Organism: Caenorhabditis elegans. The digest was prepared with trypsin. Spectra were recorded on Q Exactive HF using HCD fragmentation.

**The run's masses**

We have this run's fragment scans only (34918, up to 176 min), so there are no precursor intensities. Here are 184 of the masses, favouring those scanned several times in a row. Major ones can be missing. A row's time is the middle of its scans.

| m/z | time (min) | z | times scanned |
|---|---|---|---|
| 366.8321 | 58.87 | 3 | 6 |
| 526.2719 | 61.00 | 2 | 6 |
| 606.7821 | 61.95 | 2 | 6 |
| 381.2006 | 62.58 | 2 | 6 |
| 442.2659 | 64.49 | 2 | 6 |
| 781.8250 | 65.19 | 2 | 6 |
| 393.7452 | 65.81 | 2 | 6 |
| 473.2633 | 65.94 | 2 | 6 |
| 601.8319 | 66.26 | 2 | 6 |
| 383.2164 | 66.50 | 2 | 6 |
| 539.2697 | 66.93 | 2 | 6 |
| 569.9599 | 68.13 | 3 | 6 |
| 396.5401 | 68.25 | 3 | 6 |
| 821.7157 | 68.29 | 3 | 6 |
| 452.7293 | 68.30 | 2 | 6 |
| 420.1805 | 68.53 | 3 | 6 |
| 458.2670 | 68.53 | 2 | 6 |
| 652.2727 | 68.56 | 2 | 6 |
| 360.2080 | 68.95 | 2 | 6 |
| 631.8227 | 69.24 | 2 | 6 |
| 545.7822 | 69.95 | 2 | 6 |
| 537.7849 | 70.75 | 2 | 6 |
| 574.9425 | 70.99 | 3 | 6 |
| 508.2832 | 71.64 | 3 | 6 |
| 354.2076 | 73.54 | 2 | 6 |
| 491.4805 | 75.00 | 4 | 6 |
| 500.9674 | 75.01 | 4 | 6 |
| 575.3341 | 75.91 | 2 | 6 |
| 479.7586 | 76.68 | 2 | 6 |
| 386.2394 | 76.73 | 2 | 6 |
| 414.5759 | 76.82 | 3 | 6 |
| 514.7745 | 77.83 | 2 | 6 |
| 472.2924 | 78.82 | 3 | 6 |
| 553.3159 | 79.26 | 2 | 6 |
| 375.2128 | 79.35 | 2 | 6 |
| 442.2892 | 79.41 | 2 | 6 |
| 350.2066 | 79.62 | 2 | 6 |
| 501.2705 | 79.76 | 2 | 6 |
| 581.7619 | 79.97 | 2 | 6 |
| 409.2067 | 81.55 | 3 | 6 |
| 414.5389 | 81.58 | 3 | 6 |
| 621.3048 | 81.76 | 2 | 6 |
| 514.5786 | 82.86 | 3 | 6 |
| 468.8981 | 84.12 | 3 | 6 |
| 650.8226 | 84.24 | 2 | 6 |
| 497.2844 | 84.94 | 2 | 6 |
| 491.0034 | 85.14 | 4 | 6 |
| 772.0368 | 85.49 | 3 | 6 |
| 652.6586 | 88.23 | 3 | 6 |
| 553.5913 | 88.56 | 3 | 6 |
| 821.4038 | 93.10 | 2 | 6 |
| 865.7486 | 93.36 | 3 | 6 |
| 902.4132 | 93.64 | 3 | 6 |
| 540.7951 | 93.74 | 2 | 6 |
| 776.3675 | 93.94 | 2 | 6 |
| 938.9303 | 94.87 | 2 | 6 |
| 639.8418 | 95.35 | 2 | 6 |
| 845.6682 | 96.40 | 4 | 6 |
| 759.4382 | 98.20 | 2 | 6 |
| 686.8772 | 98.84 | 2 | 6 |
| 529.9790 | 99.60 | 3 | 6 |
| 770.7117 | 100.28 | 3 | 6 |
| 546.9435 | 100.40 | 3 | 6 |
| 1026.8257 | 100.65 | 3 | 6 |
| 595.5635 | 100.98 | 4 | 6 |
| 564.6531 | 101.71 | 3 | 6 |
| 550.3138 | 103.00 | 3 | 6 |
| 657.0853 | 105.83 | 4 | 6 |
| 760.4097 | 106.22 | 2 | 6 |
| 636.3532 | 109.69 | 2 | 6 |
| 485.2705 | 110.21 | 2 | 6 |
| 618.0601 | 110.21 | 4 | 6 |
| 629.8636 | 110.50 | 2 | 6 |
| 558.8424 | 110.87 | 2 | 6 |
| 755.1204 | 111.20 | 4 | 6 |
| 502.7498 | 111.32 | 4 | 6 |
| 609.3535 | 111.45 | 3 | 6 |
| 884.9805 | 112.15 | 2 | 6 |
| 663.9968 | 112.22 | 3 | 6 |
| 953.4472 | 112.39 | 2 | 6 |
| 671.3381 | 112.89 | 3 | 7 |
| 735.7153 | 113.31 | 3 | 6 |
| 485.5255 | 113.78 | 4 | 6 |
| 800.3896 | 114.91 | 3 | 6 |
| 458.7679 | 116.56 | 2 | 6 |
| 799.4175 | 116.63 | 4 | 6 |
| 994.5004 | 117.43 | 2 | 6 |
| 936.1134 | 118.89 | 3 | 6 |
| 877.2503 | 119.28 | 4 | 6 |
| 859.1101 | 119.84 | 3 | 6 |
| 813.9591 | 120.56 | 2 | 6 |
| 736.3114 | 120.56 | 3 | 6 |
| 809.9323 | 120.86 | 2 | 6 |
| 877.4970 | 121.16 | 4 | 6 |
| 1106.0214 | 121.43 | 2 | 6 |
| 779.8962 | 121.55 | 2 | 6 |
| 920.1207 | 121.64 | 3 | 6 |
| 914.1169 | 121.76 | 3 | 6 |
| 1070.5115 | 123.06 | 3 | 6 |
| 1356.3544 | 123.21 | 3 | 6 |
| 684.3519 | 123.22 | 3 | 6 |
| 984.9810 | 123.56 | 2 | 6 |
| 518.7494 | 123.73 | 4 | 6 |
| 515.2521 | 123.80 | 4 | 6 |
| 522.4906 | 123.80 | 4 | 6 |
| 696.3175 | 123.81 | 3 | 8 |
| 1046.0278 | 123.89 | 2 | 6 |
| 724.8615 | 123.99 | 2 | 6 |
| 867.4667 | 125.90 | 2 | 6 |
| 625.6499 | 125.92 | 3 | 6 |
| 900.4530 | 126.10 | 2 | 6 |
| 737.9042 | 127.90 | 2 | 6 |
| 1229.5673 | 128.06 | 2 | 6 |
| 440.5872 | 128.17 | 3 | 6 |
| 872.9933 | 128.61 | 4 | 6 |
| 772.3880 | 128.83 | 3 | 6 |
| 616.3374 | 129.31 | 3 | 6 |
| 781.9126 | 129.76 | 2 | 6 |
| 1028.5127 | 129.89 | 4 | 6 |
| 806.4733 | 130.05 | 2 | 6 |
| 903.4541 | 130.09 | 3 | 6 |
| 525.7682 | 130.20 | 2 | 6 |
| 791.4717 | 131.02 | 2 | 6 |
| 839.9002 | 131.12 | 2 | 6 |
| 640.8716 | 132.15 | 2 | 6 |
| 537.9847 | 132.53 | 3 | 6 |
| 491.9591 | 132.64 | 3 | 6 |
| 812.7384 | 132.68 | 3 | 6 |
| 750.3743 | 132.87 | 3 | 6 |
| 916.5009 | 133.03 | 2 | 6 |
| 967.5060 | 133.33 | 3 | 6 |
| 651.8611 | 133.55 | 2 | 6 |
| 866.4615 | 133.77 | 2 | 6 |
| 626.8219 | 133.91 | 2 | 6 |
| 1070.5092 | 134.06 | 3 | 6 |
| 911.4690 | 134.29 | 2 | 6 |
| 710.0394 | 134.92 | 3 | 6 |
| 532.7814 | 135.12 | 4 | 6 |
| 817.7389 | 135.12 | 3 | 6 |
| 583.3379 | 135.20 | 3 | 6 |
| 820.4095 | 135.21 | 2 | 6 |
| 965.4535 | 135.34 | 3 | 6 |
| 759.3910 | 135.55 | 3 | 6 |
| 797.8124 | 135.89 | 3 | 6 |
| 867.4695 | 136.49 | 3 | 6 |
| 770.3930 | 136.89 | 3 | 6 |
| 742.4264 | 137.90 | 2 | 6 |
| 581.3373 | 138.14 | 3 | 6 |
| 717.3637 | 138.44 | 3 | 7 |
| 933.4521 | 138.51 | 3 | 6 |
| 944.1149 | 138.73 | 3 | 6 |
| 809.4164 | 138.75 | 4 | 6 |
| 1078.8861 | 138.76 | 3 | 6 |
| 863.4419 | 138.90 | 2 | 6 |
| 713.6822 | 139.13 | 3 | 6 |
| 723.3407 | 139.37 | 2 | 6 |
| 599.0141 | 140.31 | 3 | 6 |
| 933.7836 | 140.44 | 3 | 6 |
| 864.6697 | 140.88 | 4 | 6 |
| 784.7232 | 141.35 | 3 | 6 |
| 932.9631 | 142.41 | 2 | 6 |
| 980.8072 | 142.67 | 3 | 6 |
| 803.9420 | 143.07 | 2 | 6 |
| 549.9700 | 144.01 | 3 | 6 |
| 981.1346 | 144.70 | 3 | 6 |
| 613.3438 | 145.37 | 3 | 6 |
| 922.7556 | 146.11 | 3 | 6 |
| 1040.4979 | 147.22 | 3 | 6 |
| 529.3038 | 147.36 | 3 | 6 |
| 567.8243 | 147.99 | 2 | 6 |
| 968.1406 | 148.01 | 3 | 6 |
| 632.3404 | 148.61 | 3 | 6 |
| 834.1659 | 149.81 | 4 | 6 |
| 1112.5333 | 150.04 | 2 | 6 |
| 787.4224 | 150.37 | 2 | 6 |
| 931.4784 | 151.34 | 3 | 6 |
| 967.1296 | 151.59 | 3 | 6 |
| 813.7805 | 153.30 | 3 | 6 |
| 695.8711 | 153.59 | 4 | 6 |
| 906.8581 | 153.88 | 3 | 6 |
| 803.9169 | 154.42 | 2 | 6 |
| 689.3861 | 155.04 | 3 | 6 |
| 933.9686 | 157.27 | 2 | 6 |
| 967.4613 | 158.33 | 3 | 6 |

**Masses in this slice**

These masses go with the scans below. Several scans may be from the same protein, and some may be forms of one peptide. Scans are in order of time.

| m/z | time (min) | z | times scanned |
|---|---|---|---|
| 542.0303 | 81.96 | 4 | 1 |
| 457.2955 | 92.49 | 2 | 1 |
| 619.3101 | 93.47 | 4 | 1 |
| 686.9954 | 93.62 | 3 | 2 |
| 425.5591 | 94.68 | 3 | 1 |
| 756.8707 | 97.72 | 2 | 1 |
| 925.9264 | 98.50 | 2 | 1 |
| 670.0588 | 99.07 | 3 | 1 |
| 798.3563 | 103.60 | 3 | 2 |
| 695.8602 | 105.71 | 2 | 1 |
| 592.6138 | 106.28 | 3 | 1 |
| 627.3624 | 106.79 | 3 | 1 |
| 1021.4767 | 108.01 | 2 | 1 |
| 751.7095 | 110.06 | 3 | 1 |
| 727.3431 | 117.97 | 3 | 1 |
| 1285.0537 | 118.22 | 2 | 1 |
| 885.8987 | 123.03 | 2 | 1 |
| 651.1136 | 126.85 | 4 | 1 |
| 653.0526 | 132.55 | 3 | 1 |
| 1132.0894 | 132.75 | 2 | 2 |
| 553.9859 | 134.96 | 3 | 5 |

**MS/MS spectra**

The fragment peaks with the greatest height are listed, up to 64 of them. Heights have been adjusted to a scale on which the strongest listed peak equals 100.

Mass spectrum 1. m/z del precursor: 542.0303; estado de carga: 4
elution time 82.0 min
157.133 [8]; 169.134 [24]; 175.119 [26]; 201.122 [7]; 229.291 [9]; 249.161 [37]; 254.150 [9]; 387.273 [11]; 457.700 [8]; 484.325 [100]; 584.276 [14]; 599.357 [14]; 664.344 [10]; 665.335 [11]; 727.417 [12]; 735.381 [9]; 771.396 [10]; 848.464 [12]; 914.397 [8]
Proposed peptide: KC[Carbamidomethyl]HLNTC[Carbamidomethyl]PVGVATQDPVLR, highly likely
Protein: glutamate synthase (NADH) (CELE_W07E11.1, K8F7V7)
Assignments: 175.119: y1+, 387.273: y3+, 484.325: y4+, 599.357: y5+, 727.417: y6+, 914.397: b7+, 457.700: b7++, 584.276: b10++, 664.344: b18+++, 254.150: int(PVG)

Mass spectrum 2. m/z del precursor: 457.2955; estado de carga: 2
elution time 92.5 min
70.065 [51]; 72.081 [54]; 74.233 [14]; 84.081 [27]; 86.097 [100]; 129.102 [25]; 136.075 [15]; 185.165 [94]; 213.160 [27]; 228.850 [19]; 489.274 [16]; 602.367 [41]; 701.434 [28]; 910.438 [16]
Proposed peptide: VIVLGSIGR, more likely than not
Protein: glutamate synthase (NADH) (CELE_W07E11.1, K8F7V7), if the peptide is right
Assignments: 489.274: y5+, 602.367: y6+, 701.434: y7+, 213.160: b2+, 185.165: a2+, 72.081: V immonium, 86.097: L/I immonium

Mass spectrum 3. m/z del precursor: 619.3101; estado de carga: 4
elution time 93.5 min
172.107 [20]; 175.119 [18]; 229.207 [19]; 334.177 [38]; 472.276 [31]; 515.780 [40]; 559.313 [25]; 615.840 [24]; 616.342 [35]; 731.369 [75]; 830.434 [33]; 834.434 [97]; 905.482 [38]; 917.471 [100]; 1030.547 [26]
Proposed peptide: QAELDKANQDMSLLSVDDTKPR, highly likely
Protein: glutamate synthase (NADH) (CELE_W07E11.1, K8F7V7)
Assignments: 175.119: y1+, 616.342: y5+, 731.369: y6+, 830.434: y7+, 917.471: y8+, 1030.547: y9+, 515.780: y9++, 615.840: y11++, 334.177: b6-H2O++, 172.107: a2+

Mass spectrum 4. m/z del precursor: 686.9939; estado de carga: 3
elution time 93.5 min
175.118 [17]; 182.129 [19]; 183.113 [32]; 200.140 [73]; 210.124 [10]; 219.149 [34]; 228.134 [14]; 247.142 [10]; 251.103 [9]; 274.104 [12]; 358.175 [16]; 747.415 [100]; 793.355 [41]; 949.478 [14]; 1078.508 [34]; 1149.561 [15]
Proposed peptide: QVFVSADYAESDPAKFER, highly likely
Protein: glutamate synthase (NADH) (CELE_W07E11.1, K8F7V7)
Assignments: 175.118: y1+, 747.415: y6+, 949.478: y8+, 1078.508: y9+, 1149.561: y10+, 793.355: y14++, 228.134: b2+, 210.124: b2-H2O+, 358.175: b3-NH3+, 200.140: a2+, 219.149: int(VF-CO), 247.142: int(VF), 274.104: int(SAD)

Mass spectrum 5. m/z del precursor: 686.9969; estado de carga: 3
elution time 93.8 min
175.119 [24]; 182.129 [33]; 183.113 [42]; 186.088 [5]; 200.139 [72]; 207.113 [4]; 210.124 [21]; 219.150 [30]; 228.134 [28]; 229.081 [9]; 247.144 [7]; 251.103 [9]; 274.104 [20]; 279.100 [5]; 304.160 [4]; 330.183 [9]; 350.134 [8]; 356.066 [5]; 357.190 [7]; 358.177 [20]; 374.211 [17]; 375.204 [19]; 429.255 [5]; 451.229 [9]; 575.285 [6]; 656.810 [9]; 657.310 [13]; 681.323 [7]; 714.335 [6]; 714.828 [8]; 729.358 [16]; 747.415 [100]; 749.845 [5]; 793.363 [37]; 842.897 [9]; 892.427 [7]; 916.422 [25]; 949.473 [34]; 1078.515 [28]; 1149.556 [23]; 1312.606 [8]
The same precursor as scan 4 and at about the same time. Shared peaks include that scan's b2+, y1+, y6+, y8+, y9+, y10+ and y14++.
Proposed peptide: QVFVSADYAESDPAKFER, almost certain
Protein: glutamate synthase (NADH) (CELE_W07E11.1, K8F7V7)
Assignments: 175.119: y1+, 304.160: y2+, 451.229: y3+, 747.415: y6+, 374.211: y6++, 949.473: y8+, 1078.515: y9+, 1149.556: y10+, 575.285: y10++, 1312.606: y11+, 656.810: y11++, 714.335: y12++, 749.845: y13++, 793.363: y14++, 842.897: y15++, 916.422: y16++, 228.134: b2+, 375.204: b3+, 210.124: b2-H2O+, 357.190: b3-H2O+, 358.177: b3-NH3+, 729.358: b7-H2O+, 892.427: b8-H2O+, 200.139: a2+, 681.323: parent-NH3+++, 219.150: int(VF-CO), 247.144: int(VF), 251.103: int(DY-CO), 274.104: int(SAD), 279.100: int(DY), 350.134: int(ADY), 657.310: y11++ isotope

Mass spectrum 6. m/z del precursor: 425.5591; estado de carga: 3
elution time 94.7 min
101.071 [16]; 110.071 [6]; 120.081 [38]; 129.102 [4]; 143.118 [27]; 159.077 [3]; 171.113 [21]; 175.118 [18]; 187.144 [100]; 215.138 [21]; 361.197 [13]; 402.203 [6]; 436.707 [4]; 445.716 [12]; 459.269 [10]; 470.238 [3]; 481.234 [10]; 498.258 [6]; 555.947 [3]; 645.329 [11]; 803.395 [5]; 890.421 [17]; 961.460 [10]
Proposed peptide: TLVASGTFHWR, almost certain
Protein: glutamate synthase (NADH) (CELE_W07E11.1, K8F7V7)
Assignments: 175.118: y1+, 361.197: y2+, 498.258: y3+, 645.329: y4+, 803.395: y6+, 402.203: y6++, 890.421: y7+, 445.716: y7++, 961.460: y8+, 481.234: y8++, 215.138: b2+, 436.707: y7-H2O++, 187.144: a2+, 143.118: int(VA-CO), 159.077: int(AS), 171.113: int(VA), 110.071: H immonium, 120.081: F immonium

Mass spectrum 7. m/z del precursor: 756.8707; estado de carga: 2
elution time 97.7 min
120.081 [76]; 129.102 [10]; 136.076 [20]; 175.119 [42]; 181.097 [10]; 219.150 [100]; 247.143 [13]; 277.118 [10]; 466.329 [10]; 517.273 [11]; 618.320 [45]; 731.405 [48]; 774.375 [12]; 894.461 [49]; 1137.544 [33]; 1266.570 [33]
Proposed peptide: VFENEYITNIDR, almost certain
Protein: glutamate synthase (NADH) (CELE_W07E11.1, K8F7V7)
Assignments: 175.119: y1+, 517.273: y4+, 618.320: y5+, 731.405: y6+, 894.461: y7+, 1137.544: y9+, 247.143: b2+, 219.150: a2+, 277.118: int(FE), 120.081: F immonium, 136.076: Y immonium

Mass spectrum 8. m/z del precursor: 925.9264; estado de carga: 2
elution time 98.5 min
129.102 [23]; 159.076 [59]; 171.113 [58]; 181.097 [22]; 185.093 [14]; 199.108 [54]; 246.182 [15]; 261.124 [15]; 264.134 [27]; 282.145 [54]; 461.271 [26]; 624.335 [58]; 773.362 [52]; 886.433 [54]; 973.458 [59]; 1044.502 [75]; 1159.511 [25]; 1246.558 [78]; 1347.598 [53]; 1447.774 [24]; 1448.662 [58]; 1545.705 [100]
Proposed peptide: SAFPTTSDASFDYTNVK, almost certain
Protein: glutamate synthase (NADH) (CELE_W07E11.1, K8F7V7)
Assignments: 246.182: y2+, 461.271: y4+, 624.335: y5+, 886.433: y7+, 973.458: y8+, 1044.502: y9+, 1159.511: y10+, 1246.558: y11+, 1347.598: y12+, 1448.662: y13+, 1545.705: y14+, 773.362: y14++, 159.076: b2+, 129.102: y1-H2O+, 171.113: int(PT-CO), 181.097: int(PT-H2O), 199.108: int(PT)

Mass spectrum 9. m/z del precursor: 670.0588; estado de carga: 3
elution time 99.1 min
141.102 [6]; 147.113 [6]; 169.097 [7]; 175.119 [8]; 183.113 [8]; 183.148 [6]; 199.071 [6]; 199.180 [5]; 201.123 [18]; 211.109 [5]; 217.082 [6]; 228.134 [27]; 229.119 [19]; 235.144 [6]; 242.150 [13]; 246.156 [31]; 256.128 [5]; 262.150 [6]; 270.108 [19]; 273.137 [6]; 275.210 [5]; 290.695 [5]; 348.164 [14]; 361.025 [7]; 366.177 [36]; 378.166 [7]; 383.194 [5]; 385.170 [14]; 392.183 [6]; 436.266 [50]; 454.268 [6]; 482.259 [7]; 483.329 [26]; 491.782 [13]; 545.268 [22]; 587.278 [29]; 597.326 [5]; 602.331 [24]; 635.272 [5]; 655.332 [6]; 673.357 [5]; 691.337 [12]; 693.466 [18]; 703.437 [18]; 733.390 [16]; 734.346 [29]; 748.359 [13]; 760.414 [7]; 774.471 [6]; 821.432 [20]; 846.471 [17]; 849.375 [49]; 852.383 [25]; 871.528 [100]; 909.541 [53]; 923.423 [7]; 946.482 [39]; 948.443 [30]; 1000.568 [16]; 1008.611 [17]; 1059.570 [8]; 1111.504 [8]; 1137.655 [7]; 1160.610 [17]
Proposed peptide: KIQIPLSEVEPASEIVKK, almost certain
Protein: glutamate synthase (NADH) (CELE_W07E11.1, K8F7V7)
Assignments: 147.113: y1+, 275.210: y2+, 703.437: y6+, 774.471: y7+, 871.528: y8+, 436.266: y8++, 1000.568: y9+, 483.329: b4+, 290.695: b5++, 693.466: b6+, 909.541: b8+, 1008.611: b9+, 1137.655: b10+, 491.782: y9-H2O++, 256.128: int(PAS), 385.170: int(EPAS), 597.326: int(PASEIV), 655.332: int(PLSEVE)
Apparently also in the isolation window: DIHPGDLVTIGEC[Carbamidomethyl]RPLSK, 3+, precursor 669.68. Ions: 229.119: b2+, 366.177: b3+, 748.359: b7+, 760.414: y6+, 946.482: y8+, 1059.570: y9+, 1160.610: y10+

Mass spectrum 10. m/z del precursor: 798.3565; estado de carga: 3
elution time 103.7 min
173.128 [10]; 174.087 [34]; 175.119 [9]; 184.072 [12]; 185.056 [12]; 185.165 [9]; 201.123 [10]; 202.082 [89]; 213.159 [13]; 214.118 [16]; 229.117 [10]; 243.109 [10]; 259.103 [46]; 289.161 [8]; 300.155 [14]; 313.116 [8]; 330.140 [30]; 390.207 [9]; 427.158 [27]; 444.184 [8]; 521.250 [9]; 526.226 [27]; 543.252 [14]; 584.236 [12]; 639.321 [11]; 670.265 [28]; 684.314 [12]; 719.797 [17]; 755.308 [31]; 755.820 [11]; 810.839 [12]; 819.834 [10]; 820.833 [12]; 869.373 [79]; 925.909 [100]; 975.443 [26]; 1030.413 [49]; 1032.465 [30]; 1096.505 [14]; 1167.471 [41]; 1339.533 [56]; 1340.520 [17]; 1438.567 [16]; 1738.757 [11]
Proposed peptide: NSGANVIVEAVGDHGC[Carbamidomethyl]EYMTGGR, almost certain
Protein: glutamate synthase (NADH) (CELE_W07E11.1, K8F7V7)
Assignments: 175.119: y1+, 289.161: y3+, 390.207: y4+, 521.250: y5+, 684.314: y6+, 1030.413: y9+, 1167.471: y10+, 584.236: y10++, 670.265: y12++, 1438.567: y13+, 719.797: y13++, 755.308: y14++, 819.834: y15++, 869.373: y16++, 925.909: y17++, 975.443: y18++, 1032.465: y19++, 1096.505: y21++, 202.082: b2+, 259.103: b3+, 330.140: b4+, 444.184: b5+, 543.252: b6+, 810.839: y15-H2O++, 184.072: b2-H2O+, 185.056: b2-NH3+, 313.116: b4-NH3+, 427.158: b5-NH3+, 526.226: b6-NH3+, 174.087: a2+, 185.165: int(VI-CO), 201.123: int(VE-CO), 213.159: int(VI), 214.118: int(NV), 229.117: int(VE), 243.109: int(GAN), 300.155: int(VEA)

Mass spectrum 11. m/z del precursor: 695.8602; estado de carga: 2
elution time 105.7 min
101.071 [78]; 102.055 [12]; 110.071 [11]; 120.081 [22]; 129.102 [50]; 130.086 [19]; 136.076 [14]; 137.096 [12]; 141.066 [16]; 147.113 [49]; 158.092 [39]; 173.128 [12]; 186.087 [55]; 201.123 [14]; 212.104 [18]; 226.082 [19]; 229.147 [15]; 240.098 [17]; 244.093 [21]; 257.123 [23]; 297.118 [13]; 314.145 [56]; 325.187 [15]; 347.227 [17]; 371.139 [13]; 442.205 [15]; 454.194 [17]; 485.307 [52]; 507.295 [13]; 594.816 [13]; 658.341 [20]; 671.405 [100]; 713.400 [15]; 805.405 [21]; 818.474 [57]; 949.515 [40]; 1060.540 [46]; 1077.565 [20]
Proposed peptide: NAQQMFPNISIK, almost certain
Protein: glutamate synthase (NADH) (CELE_W07E11.1, K8F7V7)
Assignments: 147.113: y1+, 347.227: y3+, 671.405: y6+, 818.474: y7+, 949.515: y8+, 1077.565: y9+, 186.087: b2+, 314.145: b3+, 442.205: b4+, 129.102: y1-H2O+, 130.086: y1-NH3+, 1060.540: y9-NH3+, 297.118: b3-NH3+, 158.092: a2+, 173.128: int(IS-CO), 201.123: int(IS), 212.104: int(PN), 257.123: int(QQ), 325.187: int(PNI), 101.071: Q immonium, 120.081: F immonium

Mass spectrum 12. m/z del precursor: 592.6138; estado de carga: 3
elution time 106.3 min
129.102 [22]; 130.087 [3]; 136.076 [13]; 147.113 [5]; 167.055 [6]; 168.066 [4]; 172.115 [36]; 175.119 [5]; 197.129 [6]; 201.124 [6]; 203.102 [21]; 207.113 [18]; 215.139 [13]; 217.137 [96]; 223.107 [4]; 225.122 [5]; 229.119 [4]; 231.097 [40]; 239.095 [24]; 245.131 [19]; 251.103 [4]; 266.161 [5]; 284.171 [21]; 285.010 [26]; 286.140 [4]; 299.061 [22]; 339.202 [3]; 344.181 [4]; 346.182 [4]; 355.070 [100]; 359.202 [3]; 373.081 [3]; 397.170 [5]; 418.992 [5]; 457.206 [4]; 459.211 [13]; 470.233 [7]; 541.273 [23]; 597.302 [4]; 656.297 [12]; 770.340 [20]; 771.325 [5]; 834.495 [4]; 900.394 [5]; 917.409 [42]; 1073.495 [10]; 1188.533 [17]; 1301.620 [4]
Proposed peptide: MLTELDGVFNDAGEHK, almost certain
Protein: glutamate synthase (NADH) (CELE_W07E11.1, K8F7V7)
Assignments: 147.113: y1+, 284.171: y2+, 207.113: y3++, 470.233: y4+, 541.273: y5+, 656.297: y6+, 770.340: y7+, 917.409: y8+, 459.211: y8++, 1073.495: y10+, 1188.533: y11+, 1301.620: y12+, 245.131: b2+, 346.182: b3+, 129.102: y1-H2O+, 130.087: y1-NH3+, 266.161: y2-H2O+, 900.394: y8-NH3+, 457.206: b4-H2O+, 217.137: a2+, 197.129: int(LT-H2O), 201.124: int(LD-CO), 203.102: int(TE-CO), 215.139: int(LT), 229.119: int(LD), 231.097: int(TE), 286.140: int(LDG), 344.181: int(LTE)

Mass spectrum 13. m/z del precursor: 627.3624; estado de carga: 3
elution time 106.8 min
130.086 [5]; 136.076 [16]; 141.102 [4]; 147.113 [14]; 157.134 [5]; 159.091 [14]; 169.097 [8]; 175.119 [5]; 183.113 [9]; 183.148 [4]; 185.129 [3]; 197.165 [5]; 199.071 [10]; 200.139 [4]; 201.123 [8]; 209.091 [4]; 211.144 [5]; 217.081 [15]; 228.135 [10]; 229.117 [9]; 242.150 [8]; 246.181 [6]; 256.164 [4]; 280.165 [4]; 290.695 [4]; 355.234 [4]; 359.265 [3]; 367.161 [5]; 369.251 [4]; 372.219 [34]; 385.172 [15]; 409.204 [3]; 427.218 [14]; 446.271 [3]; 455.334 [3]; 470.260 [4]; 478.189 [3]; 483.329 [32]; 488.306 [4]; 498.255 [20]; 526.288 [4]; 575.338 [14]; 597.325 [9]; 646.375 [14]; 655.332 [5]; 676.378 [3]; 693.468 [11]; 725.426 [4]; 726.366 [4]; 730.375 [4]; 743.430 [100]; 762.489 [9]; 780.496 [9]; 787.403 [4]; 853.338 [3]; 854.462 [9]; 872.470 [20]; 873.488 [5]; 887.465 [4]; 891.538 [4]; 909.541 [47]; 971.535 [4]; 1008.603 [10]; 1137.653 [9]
Relative to scan 9, the neutral mass is about 128.09 Da lighter. Shared peaks include that scan's b4+, b5++, b6+, b8+, b9+, b10+ and y1+. Shifted by that mass, divided by the ion's charge: scan 9's y6+ to 575.338 (y5+ here), y7+ to 646.375 (y6+ here), y8+ to 743.430 (y7+ here), y8++ to 372.219 (y7++ here), y9+ to 872.470 (y8+ here).
Proposed peptide: KIQIPLSEVEPASEIVK, almost certain
Protein: glutamate synthase (NADH) (CELE_W07E11.1, K8F7V7)
Assignments: 147.113: y1+, 246.181: y2+, 359.265: y3+, 488.306: y4+, 575.338: y5+, 646.375: y6+, 743.430: y7+, 372.219: y7++, 872.470: y8+, 971.535: y9+, 483.329: b4+, 290.695: b5++, 693.468: b6+, 780.496: b7+, 909.541: b8+, 1008.603: b9+, 1137.653: b10+, 130.086: y1-NH3+, 725.426: y7-H2O+, 854.462: y8-H2O+, 762.489: b7-H2O+, 891.538: b8-H2O+, 446.271: b8-H2O++, 455.334: a4+, 141.102: int(PA-CO), 169.097: int(PA), 183.113: int(LS-H2O), 183.148: int(IP-CO), 199.071: int(SE-H2O), 201.123: int(LS), 211.144: int(IP), 217.081: int(SE), 229.117: int(EV), 242.150: int(IQ), 355.234: int(IQI), 385.172: int(EPAS), 427.218: int(PLSE), 498.255: int(PASEI), 526.288: int(PLSEV), 597.325: int(PASEIV), 655.332: int(PLSEVE)

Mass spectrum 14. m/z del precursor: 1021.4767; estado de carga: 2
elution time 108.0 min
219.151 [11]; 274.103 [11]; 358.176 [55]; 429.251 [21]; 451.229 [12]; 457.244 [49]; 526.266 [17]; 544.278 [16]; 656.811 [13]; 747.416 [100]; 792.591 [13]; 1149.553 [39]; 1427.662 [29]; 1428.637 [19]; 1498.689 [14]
Relative to scan 5, the neutral mass is about 17.03 Da lighter. Shared peaks include that scan's y3+, y6+, y10+ and y11++. Moved by the same mass: scan 5's b3+ to 358.176.
Proposed peptide: [Gln->pyro-Glu]-QVFVSADYAESDPAKFER, highly likely
Protein: glutamate synthase (NADH) (CELE_W07E11.1, K8F7V7)
Assignments: 451.229: y3+, 747.416: y6+, 1149.553: y10+, 656.811: y11++, 1427.662: y12+, 1498.689: y13+, 358.176: b3+, 457.244: b4+, 544.278: b5+, 526.266: b5-H2O+, 429.251: a4+, 274.103: int(SAD)

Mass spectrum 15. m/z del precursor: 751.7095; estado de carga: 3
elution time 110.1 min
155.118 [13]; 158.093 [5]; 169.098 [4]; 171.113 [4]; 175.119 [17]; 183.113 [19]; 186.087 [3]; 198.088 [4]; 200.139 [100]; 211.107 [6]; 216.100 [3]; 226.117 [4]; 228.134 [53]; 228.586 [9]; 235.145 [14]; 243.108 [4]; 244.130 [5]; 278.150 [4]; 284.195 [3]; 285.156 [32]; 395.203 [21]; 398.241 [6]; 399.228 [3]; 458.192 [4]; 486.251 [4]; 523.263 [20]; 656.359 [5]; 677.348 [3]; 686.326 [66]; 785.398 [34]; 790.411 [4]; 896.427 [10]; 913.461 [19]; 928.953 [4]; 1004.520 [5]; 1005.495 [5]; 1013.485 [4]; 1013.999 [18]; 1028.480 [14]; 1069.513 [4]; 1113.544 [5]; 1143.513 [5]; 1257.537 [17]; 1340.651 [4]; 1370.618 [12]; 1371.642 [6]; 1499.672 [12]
Proposed peptide: NLGLLDKELNDDQVYQGYR, almost certain
Protein: glutamate synthase (NADH) (CELE_W07E11.1, K8F7V7)
Assignments: 175.119: y1+, 395.203: y3+, 523.263: y4+, 686.326: y5+, 785.398: y6+, 913.461: y7+, 1028.480: y8+, 1143.513: y9+, 1257.537: y10+, 1370.618: y11+, 1499.672: y12+, 1013.485: y17++, 228.134: b2+, 285.156: b3+, 398.241: b4+, 1340.651: b12+, 158.093: y1-NH3+, 896.427: y7-NH3+, 211.107: b2-NH3+, 200.139: a2+, 171.113: int(LG), 186.087: int(QG), 244.130: int(DK), 284.195: int(LGL), 458.192: int(LNDD)

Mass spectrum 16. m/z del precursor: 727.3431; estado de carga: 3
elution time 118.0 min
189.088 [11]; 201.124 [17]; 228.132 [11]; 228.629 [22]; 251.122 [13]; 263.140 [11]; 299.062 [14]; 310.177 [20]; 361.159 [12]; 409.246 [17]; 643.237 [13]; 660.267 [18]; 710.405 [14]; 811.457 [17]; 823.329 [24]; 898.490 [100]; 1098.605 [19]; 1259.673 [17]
Proposed peptide: QEIEC[Carbamidomethyl]YVC[Carbamidomethyl]SLSTSTIVYK, highly likely
Protein: glutamate synthase (NADH) (CELE_W07E11.1, K8F7V7)
Assignments: 310.177: y2+, 409.246: y3+, 710.405: y6+, 811.457: y7+, 898.490: y8+, 1098.605: y10+, 660.267: b5+, 823.329: b6+, 643.237: b5-NH3+, 189.088: int(ST), 201.124: int(SL), 263.140: int(YV)

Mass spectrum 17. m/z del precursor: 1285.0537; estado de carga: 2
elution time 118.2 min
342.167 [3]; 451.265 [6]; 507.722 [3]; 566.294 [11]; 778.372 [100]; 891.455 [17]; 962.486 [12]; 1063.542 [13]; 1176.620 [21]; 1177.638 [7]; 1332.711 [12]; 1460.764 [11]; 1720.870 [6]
Proposed peptide: GAC[Carbamidomethyl]GC[Carbamidomethyl]DNDSGDGAGVLTAIPDDLYR, highly likely
Protein: glutamate synthase (NADH) (CELE_W07E11.1, K8F7V7)
Assignments: 451.265: y3+, 566.294: y4+, 778.372: y6+, 891.455: y7+, 962.486: y8+, 1063.542: y9+, 1176.620: y10+, 1332.711: y12+, 1460.764: y14+

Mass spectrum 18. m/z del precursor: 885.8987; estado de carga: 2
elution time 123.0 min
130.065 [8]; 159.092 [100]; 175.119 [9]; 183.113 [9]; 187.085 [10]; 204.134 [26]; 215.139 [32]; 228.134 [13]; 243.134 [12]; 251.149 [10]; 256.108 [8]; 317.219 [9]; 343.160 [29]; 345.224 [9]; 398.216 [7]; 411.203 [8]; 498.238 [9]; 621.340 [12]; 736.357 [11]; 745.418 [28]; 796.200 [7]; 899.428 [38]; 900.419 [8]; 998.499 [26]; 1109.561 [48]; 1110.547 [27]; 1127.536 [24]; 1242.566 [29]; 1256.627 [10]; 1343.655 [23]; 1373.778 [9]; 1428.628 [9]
Proposed peptide: LNDWDEVYDFEAVR, almost certain
Protein: glutamate synthase (NADH) (CELE_W07E11.1, K8F7V7)
Assignments: 175.119: y1+, 345.224: y3+, 621.340: y5+, 736.357: y6+, 899.428: y7+, 998.499: y8+, 1127.536: y9+, 1242.566: y10+, 1428.628: y11+, 228.134: b2+, 343.160: b3+, 159.092: W immonium
Apparently also in the isolation window: EIWSFGSGYGGNSLLGK, 2+, precursor 886.44. Ions: 204.134: y2+, 243.134: b2+, 317.219: y3+, 745.418: y8+, 1109.561: y12+, 1256.627: y13+, 1343.655: y14+

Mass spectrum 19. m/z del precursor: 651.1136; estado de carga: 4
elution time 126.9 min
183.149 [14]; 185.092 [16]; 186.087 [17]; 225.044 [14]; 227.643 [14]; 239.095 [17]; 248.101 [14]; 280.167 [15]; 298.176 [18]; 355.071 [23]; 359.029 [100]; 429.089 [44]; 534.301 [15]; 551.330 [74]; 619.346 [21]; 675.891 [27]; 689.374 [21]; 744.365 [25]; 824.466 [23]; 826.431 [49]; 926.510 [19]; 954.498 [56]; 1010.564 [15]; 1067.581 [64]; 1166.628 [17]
Proposed peptide: NASSERVPIPSLLAVGAIHQC[Carbamidomethyl]LIR, highly likely
Protein: glutamate synthase (NADH) (CELE_W07E11.1, K8F7V7)
Assignments: 689.374: y5+, 826.431: y6+, 1010.564: y8+, 1067.581: y9+, 534.301: y9++, 1166.628: y10+, 619.346: y11++, 675.891: y12++, 824.466: y15++, 186.087: b2+, 744.365: b7+, 954.498: b9+, 926.510: a9+, 185.092: int(PS), 280.167: int(IPS-H2O), 298.176: int(IPS)

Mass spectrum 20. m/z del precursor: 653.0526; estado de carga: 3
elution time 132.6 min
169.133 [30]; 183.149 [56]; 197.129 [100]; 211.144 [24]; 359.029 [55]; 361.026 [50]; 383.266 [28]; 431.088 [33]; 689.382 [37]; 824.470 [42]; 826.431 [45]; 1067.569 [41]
Against scan 19, this peptide measures about 644.29 Da lighter. The peaks in common include that scan's y5+, y6+, y9+ and y15++.
Proposed peptide: VPIPSLLAVGAIHQC[Carbamidomethyl]LIR, highly likely
Protein: glutamate synthase (NADH) (CELE_W07E11.1, K8F7V7)
Assignments: 689.382: y5+, 826.431: y6+, 1067.569: y9+, 824.470: y15++, 197.129: b2+, 169.133: a2+, 183.149: int(PI-CO), 211.144: int(PI)

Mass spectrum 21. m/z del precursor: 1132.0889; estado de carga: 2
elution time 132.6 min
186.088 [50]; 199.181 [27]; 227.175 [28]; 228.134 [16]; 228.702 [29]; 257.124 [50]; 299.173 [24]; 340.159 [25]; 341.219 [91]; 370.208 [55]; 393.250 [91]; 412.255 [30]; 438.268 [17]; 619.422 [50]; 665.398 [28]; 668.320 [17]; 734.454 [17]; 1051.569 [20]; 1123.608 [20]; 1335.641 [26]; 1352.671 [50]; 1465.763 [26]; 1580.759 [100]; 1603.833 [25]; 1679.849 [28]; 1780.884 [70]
Proposed peptide: LINAATVDLDDASTEDLIFVK, almost certain
Protein: glutamate synthase (NADH) (CELE_W07E11.1, K8F7V7)
Assignments: 393.250: y3+, 619.422: y5+, 734.454: y6+, 1051.569: y9+, 1352.671: y12+, 1465.763: y13+, 1580.759: y14+, 1679.849: y15+, 1780.884: y16+, 227.175: b2+, 341.219: b3+, 412.255: b4+, 1335.641: y12-NH3+, 668.320: y12-NH3++, 665.398: b7-H2O+, 199.181: a2+, 186.088: int(NA), 228.134: int(IN), 257.124: int(NAA), 299.173: int(INA), 370.208: int(INAA)

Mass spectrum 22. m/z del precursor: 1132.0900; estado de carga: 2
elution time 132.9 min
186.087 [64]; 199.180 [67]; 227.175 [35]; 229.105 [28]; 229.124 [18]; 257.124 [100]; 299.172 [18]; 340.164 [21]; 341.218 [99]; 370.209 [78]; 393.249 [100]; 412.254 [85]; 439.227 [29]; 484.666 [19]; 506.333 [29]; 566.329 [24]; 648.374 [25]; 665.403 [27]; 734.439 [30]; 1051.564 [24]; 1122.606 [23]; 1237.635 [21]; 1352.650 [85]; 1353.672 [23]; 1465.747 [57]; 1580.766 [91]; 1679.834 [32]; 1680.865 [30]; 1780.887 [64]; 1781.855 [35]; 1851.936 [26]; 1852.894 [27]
The same precursor as scan 21 and at about the same time. Shared peaks include that scan's y3+, y6+, y9+, y12+, y13+, y14+, y15+ and y16+.
Proposed peptide: LINAATVDLDDASTEDLIFVK, almost certain
Protein: glutamate synthase (NADH) (CELE_W07E11.1, K8F7V7)
Assignments: 393.249: y3+, 506.333: y4+, 734.439: y6+, 1051.564: y9+, 1122.606: y10+, 1237.635: y11+, 1352.650: y12+, 1465.747: y13+, 1580.766: y14+, 1679.834: y15+, 1780.887: y16+, 1851.936: y17+, 227.175: b2+, 341.218: b3+, 412.254: b4+, 566.329: b6-H2O+, 665.403: b7-H2O+, 1852.894: b18-H2O+, 199.180: a2+, 186.087: int(NA), 257.124: int(NAA), 299.172: int(INA), 370.209: int(INAA)

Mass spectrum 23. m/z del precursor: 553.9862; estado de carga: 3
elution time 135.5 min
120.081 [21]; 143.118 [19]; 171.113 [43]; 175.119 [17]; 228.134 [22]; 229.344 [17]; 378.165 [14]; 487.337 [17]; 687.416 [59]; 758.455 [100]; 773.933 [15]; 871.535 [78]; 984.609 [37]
Proposed peptide: LGGATFEILAAEALKR, almost certain
Protein: glutamate synthase (NADH) (CELE_W07E11.1, K8F7V7)
Assignments: 175.119: y1+, 487.337: y4+, 687.416: y6+, 758.455: y7+, 871.535: y8+, 773.933: y15++, 171.113: b2+, 228.134: b3+, 143.118: a2+, 378.165: int(TFE), 120.081: F immonium

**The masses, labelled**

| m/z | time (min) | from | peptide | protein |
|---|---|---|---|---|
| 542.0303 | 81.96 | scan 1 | KC[Carbamidomethyl]HLNTC[Carbamidomethyl]PVGVATQDPVLR | glutamate synthase (NADH) (K8F7V7) |
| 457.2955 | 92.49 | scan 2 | VIVLGSIGR (uncertain) | glutamate synthase (NADH) (K8F7V7), if the peptide is right |
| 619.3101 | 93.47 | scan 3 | QAELDKANQDMSLLSVDDTKPR | glutamate synthase (NADH) (K8F7V7) |
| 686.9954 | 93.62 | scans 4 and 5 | QVFVSADYAESDPAKFER | glutamate synthase (NADH) (K8F7V7) |
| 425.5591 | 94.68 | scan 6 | TLVASGTFHWR | glutamate synthase (NADH) (K8F7V7) |
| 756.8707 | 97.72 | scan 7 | VFENEYITNIDR | glutamate synthase (NADH) (K8F7V7) |
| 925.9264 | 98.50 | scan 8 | SAFPTTSDASFDYTNVK | glutamate synthase (NADH) (K8F7V7) |
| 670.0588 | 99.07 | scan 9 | KIQIPLSEVEPASEIVKK | glutamate synthase (NADH) (K8F7V7) |
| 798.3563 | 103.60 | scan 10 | NSGANVIVEAVGDHGC[Carbamidomethyl]EYMTGGR | glutamate synthase (NADH) (K8F7V7) |
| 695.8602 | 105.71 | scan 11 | NAQQMFPNISIK | glutamate synthase (NADH) (K8F7V7) |
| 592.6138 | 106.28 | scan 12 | MLTELDGVFNDAGEHK | glutamate synthase (NADH) (K8F7V7) |
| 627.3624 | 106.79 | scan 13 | KIQIPLSEVEPASEIVK | glutamate synthase (NADH) (K8F7V7) |
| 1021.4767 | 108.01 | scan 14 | [Gln->pyro-Glu]-QVFVSADYAESDPAKFER | glutamate synthase (NADH) (K8F7V7) |
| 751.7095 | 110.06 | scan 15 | NLGLLDKELNDDQVYQGYR | glutamate synthase (NADH) (K8F7V7) |
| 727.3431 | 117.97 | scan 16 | QEIEC[Carbamidomethyl]YVC[Carbamidomethyl]SLSTSTIVYK | glutamate synthase (NADH) (K8F7V7) |
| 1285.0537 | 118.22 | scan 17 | GAC[Carbamidomethyl]GC[Carbamidomethyl]DNDSGDGAGVLTAIPDDLYR | glutamate synthase (NADH) (K8F7V7) |
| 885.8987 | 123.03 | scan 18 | LNDWDEVYDFEAVR | glutamate synthase (NADH) (K8F7V7) |
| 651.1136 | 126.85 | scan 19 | NASSERVPIPSLLAVGAIHQC[Carbamidomethyl]LIR | glutamate synthase (NADH) (K8F7V7) |
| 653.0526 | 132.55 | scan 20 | VPIPSLLAVGAIHQC[Carbamidomethyl]LIR | glutamate synthase (NADH) (K8F7V7) |
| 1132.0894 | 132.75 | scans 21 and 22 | LINAATVDLDDASTEDLIFVK | glutamate synthase (NADH) (K8F7V7) |
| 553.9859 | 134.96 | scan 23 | LGGATFEILAAEALKR | glutamate synthase (NADH) (K8F7V7) |

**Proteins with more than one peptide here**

- Scans 1, 3, 4, 5, 6, 7, 8, 9, 10, 11, 12, 13, 14, 15, 16, 17, 18, 19, 20, 21, 22 and 23: 19 peptides of glutamate synthase (NADH) (CELE_W07E11.1, K8F7V7). These scans cover residues 58-82, 155-172, 188-205, 658-681, 728-746, 795-810, 813-829, 838-848, 903-920, 1176-1194, 1259-1270, 1287-1314, 1425-1447, 1479-1499, 1550-1571 and 1702-1715 of its 2185 residues. Scan 2 may belong here too.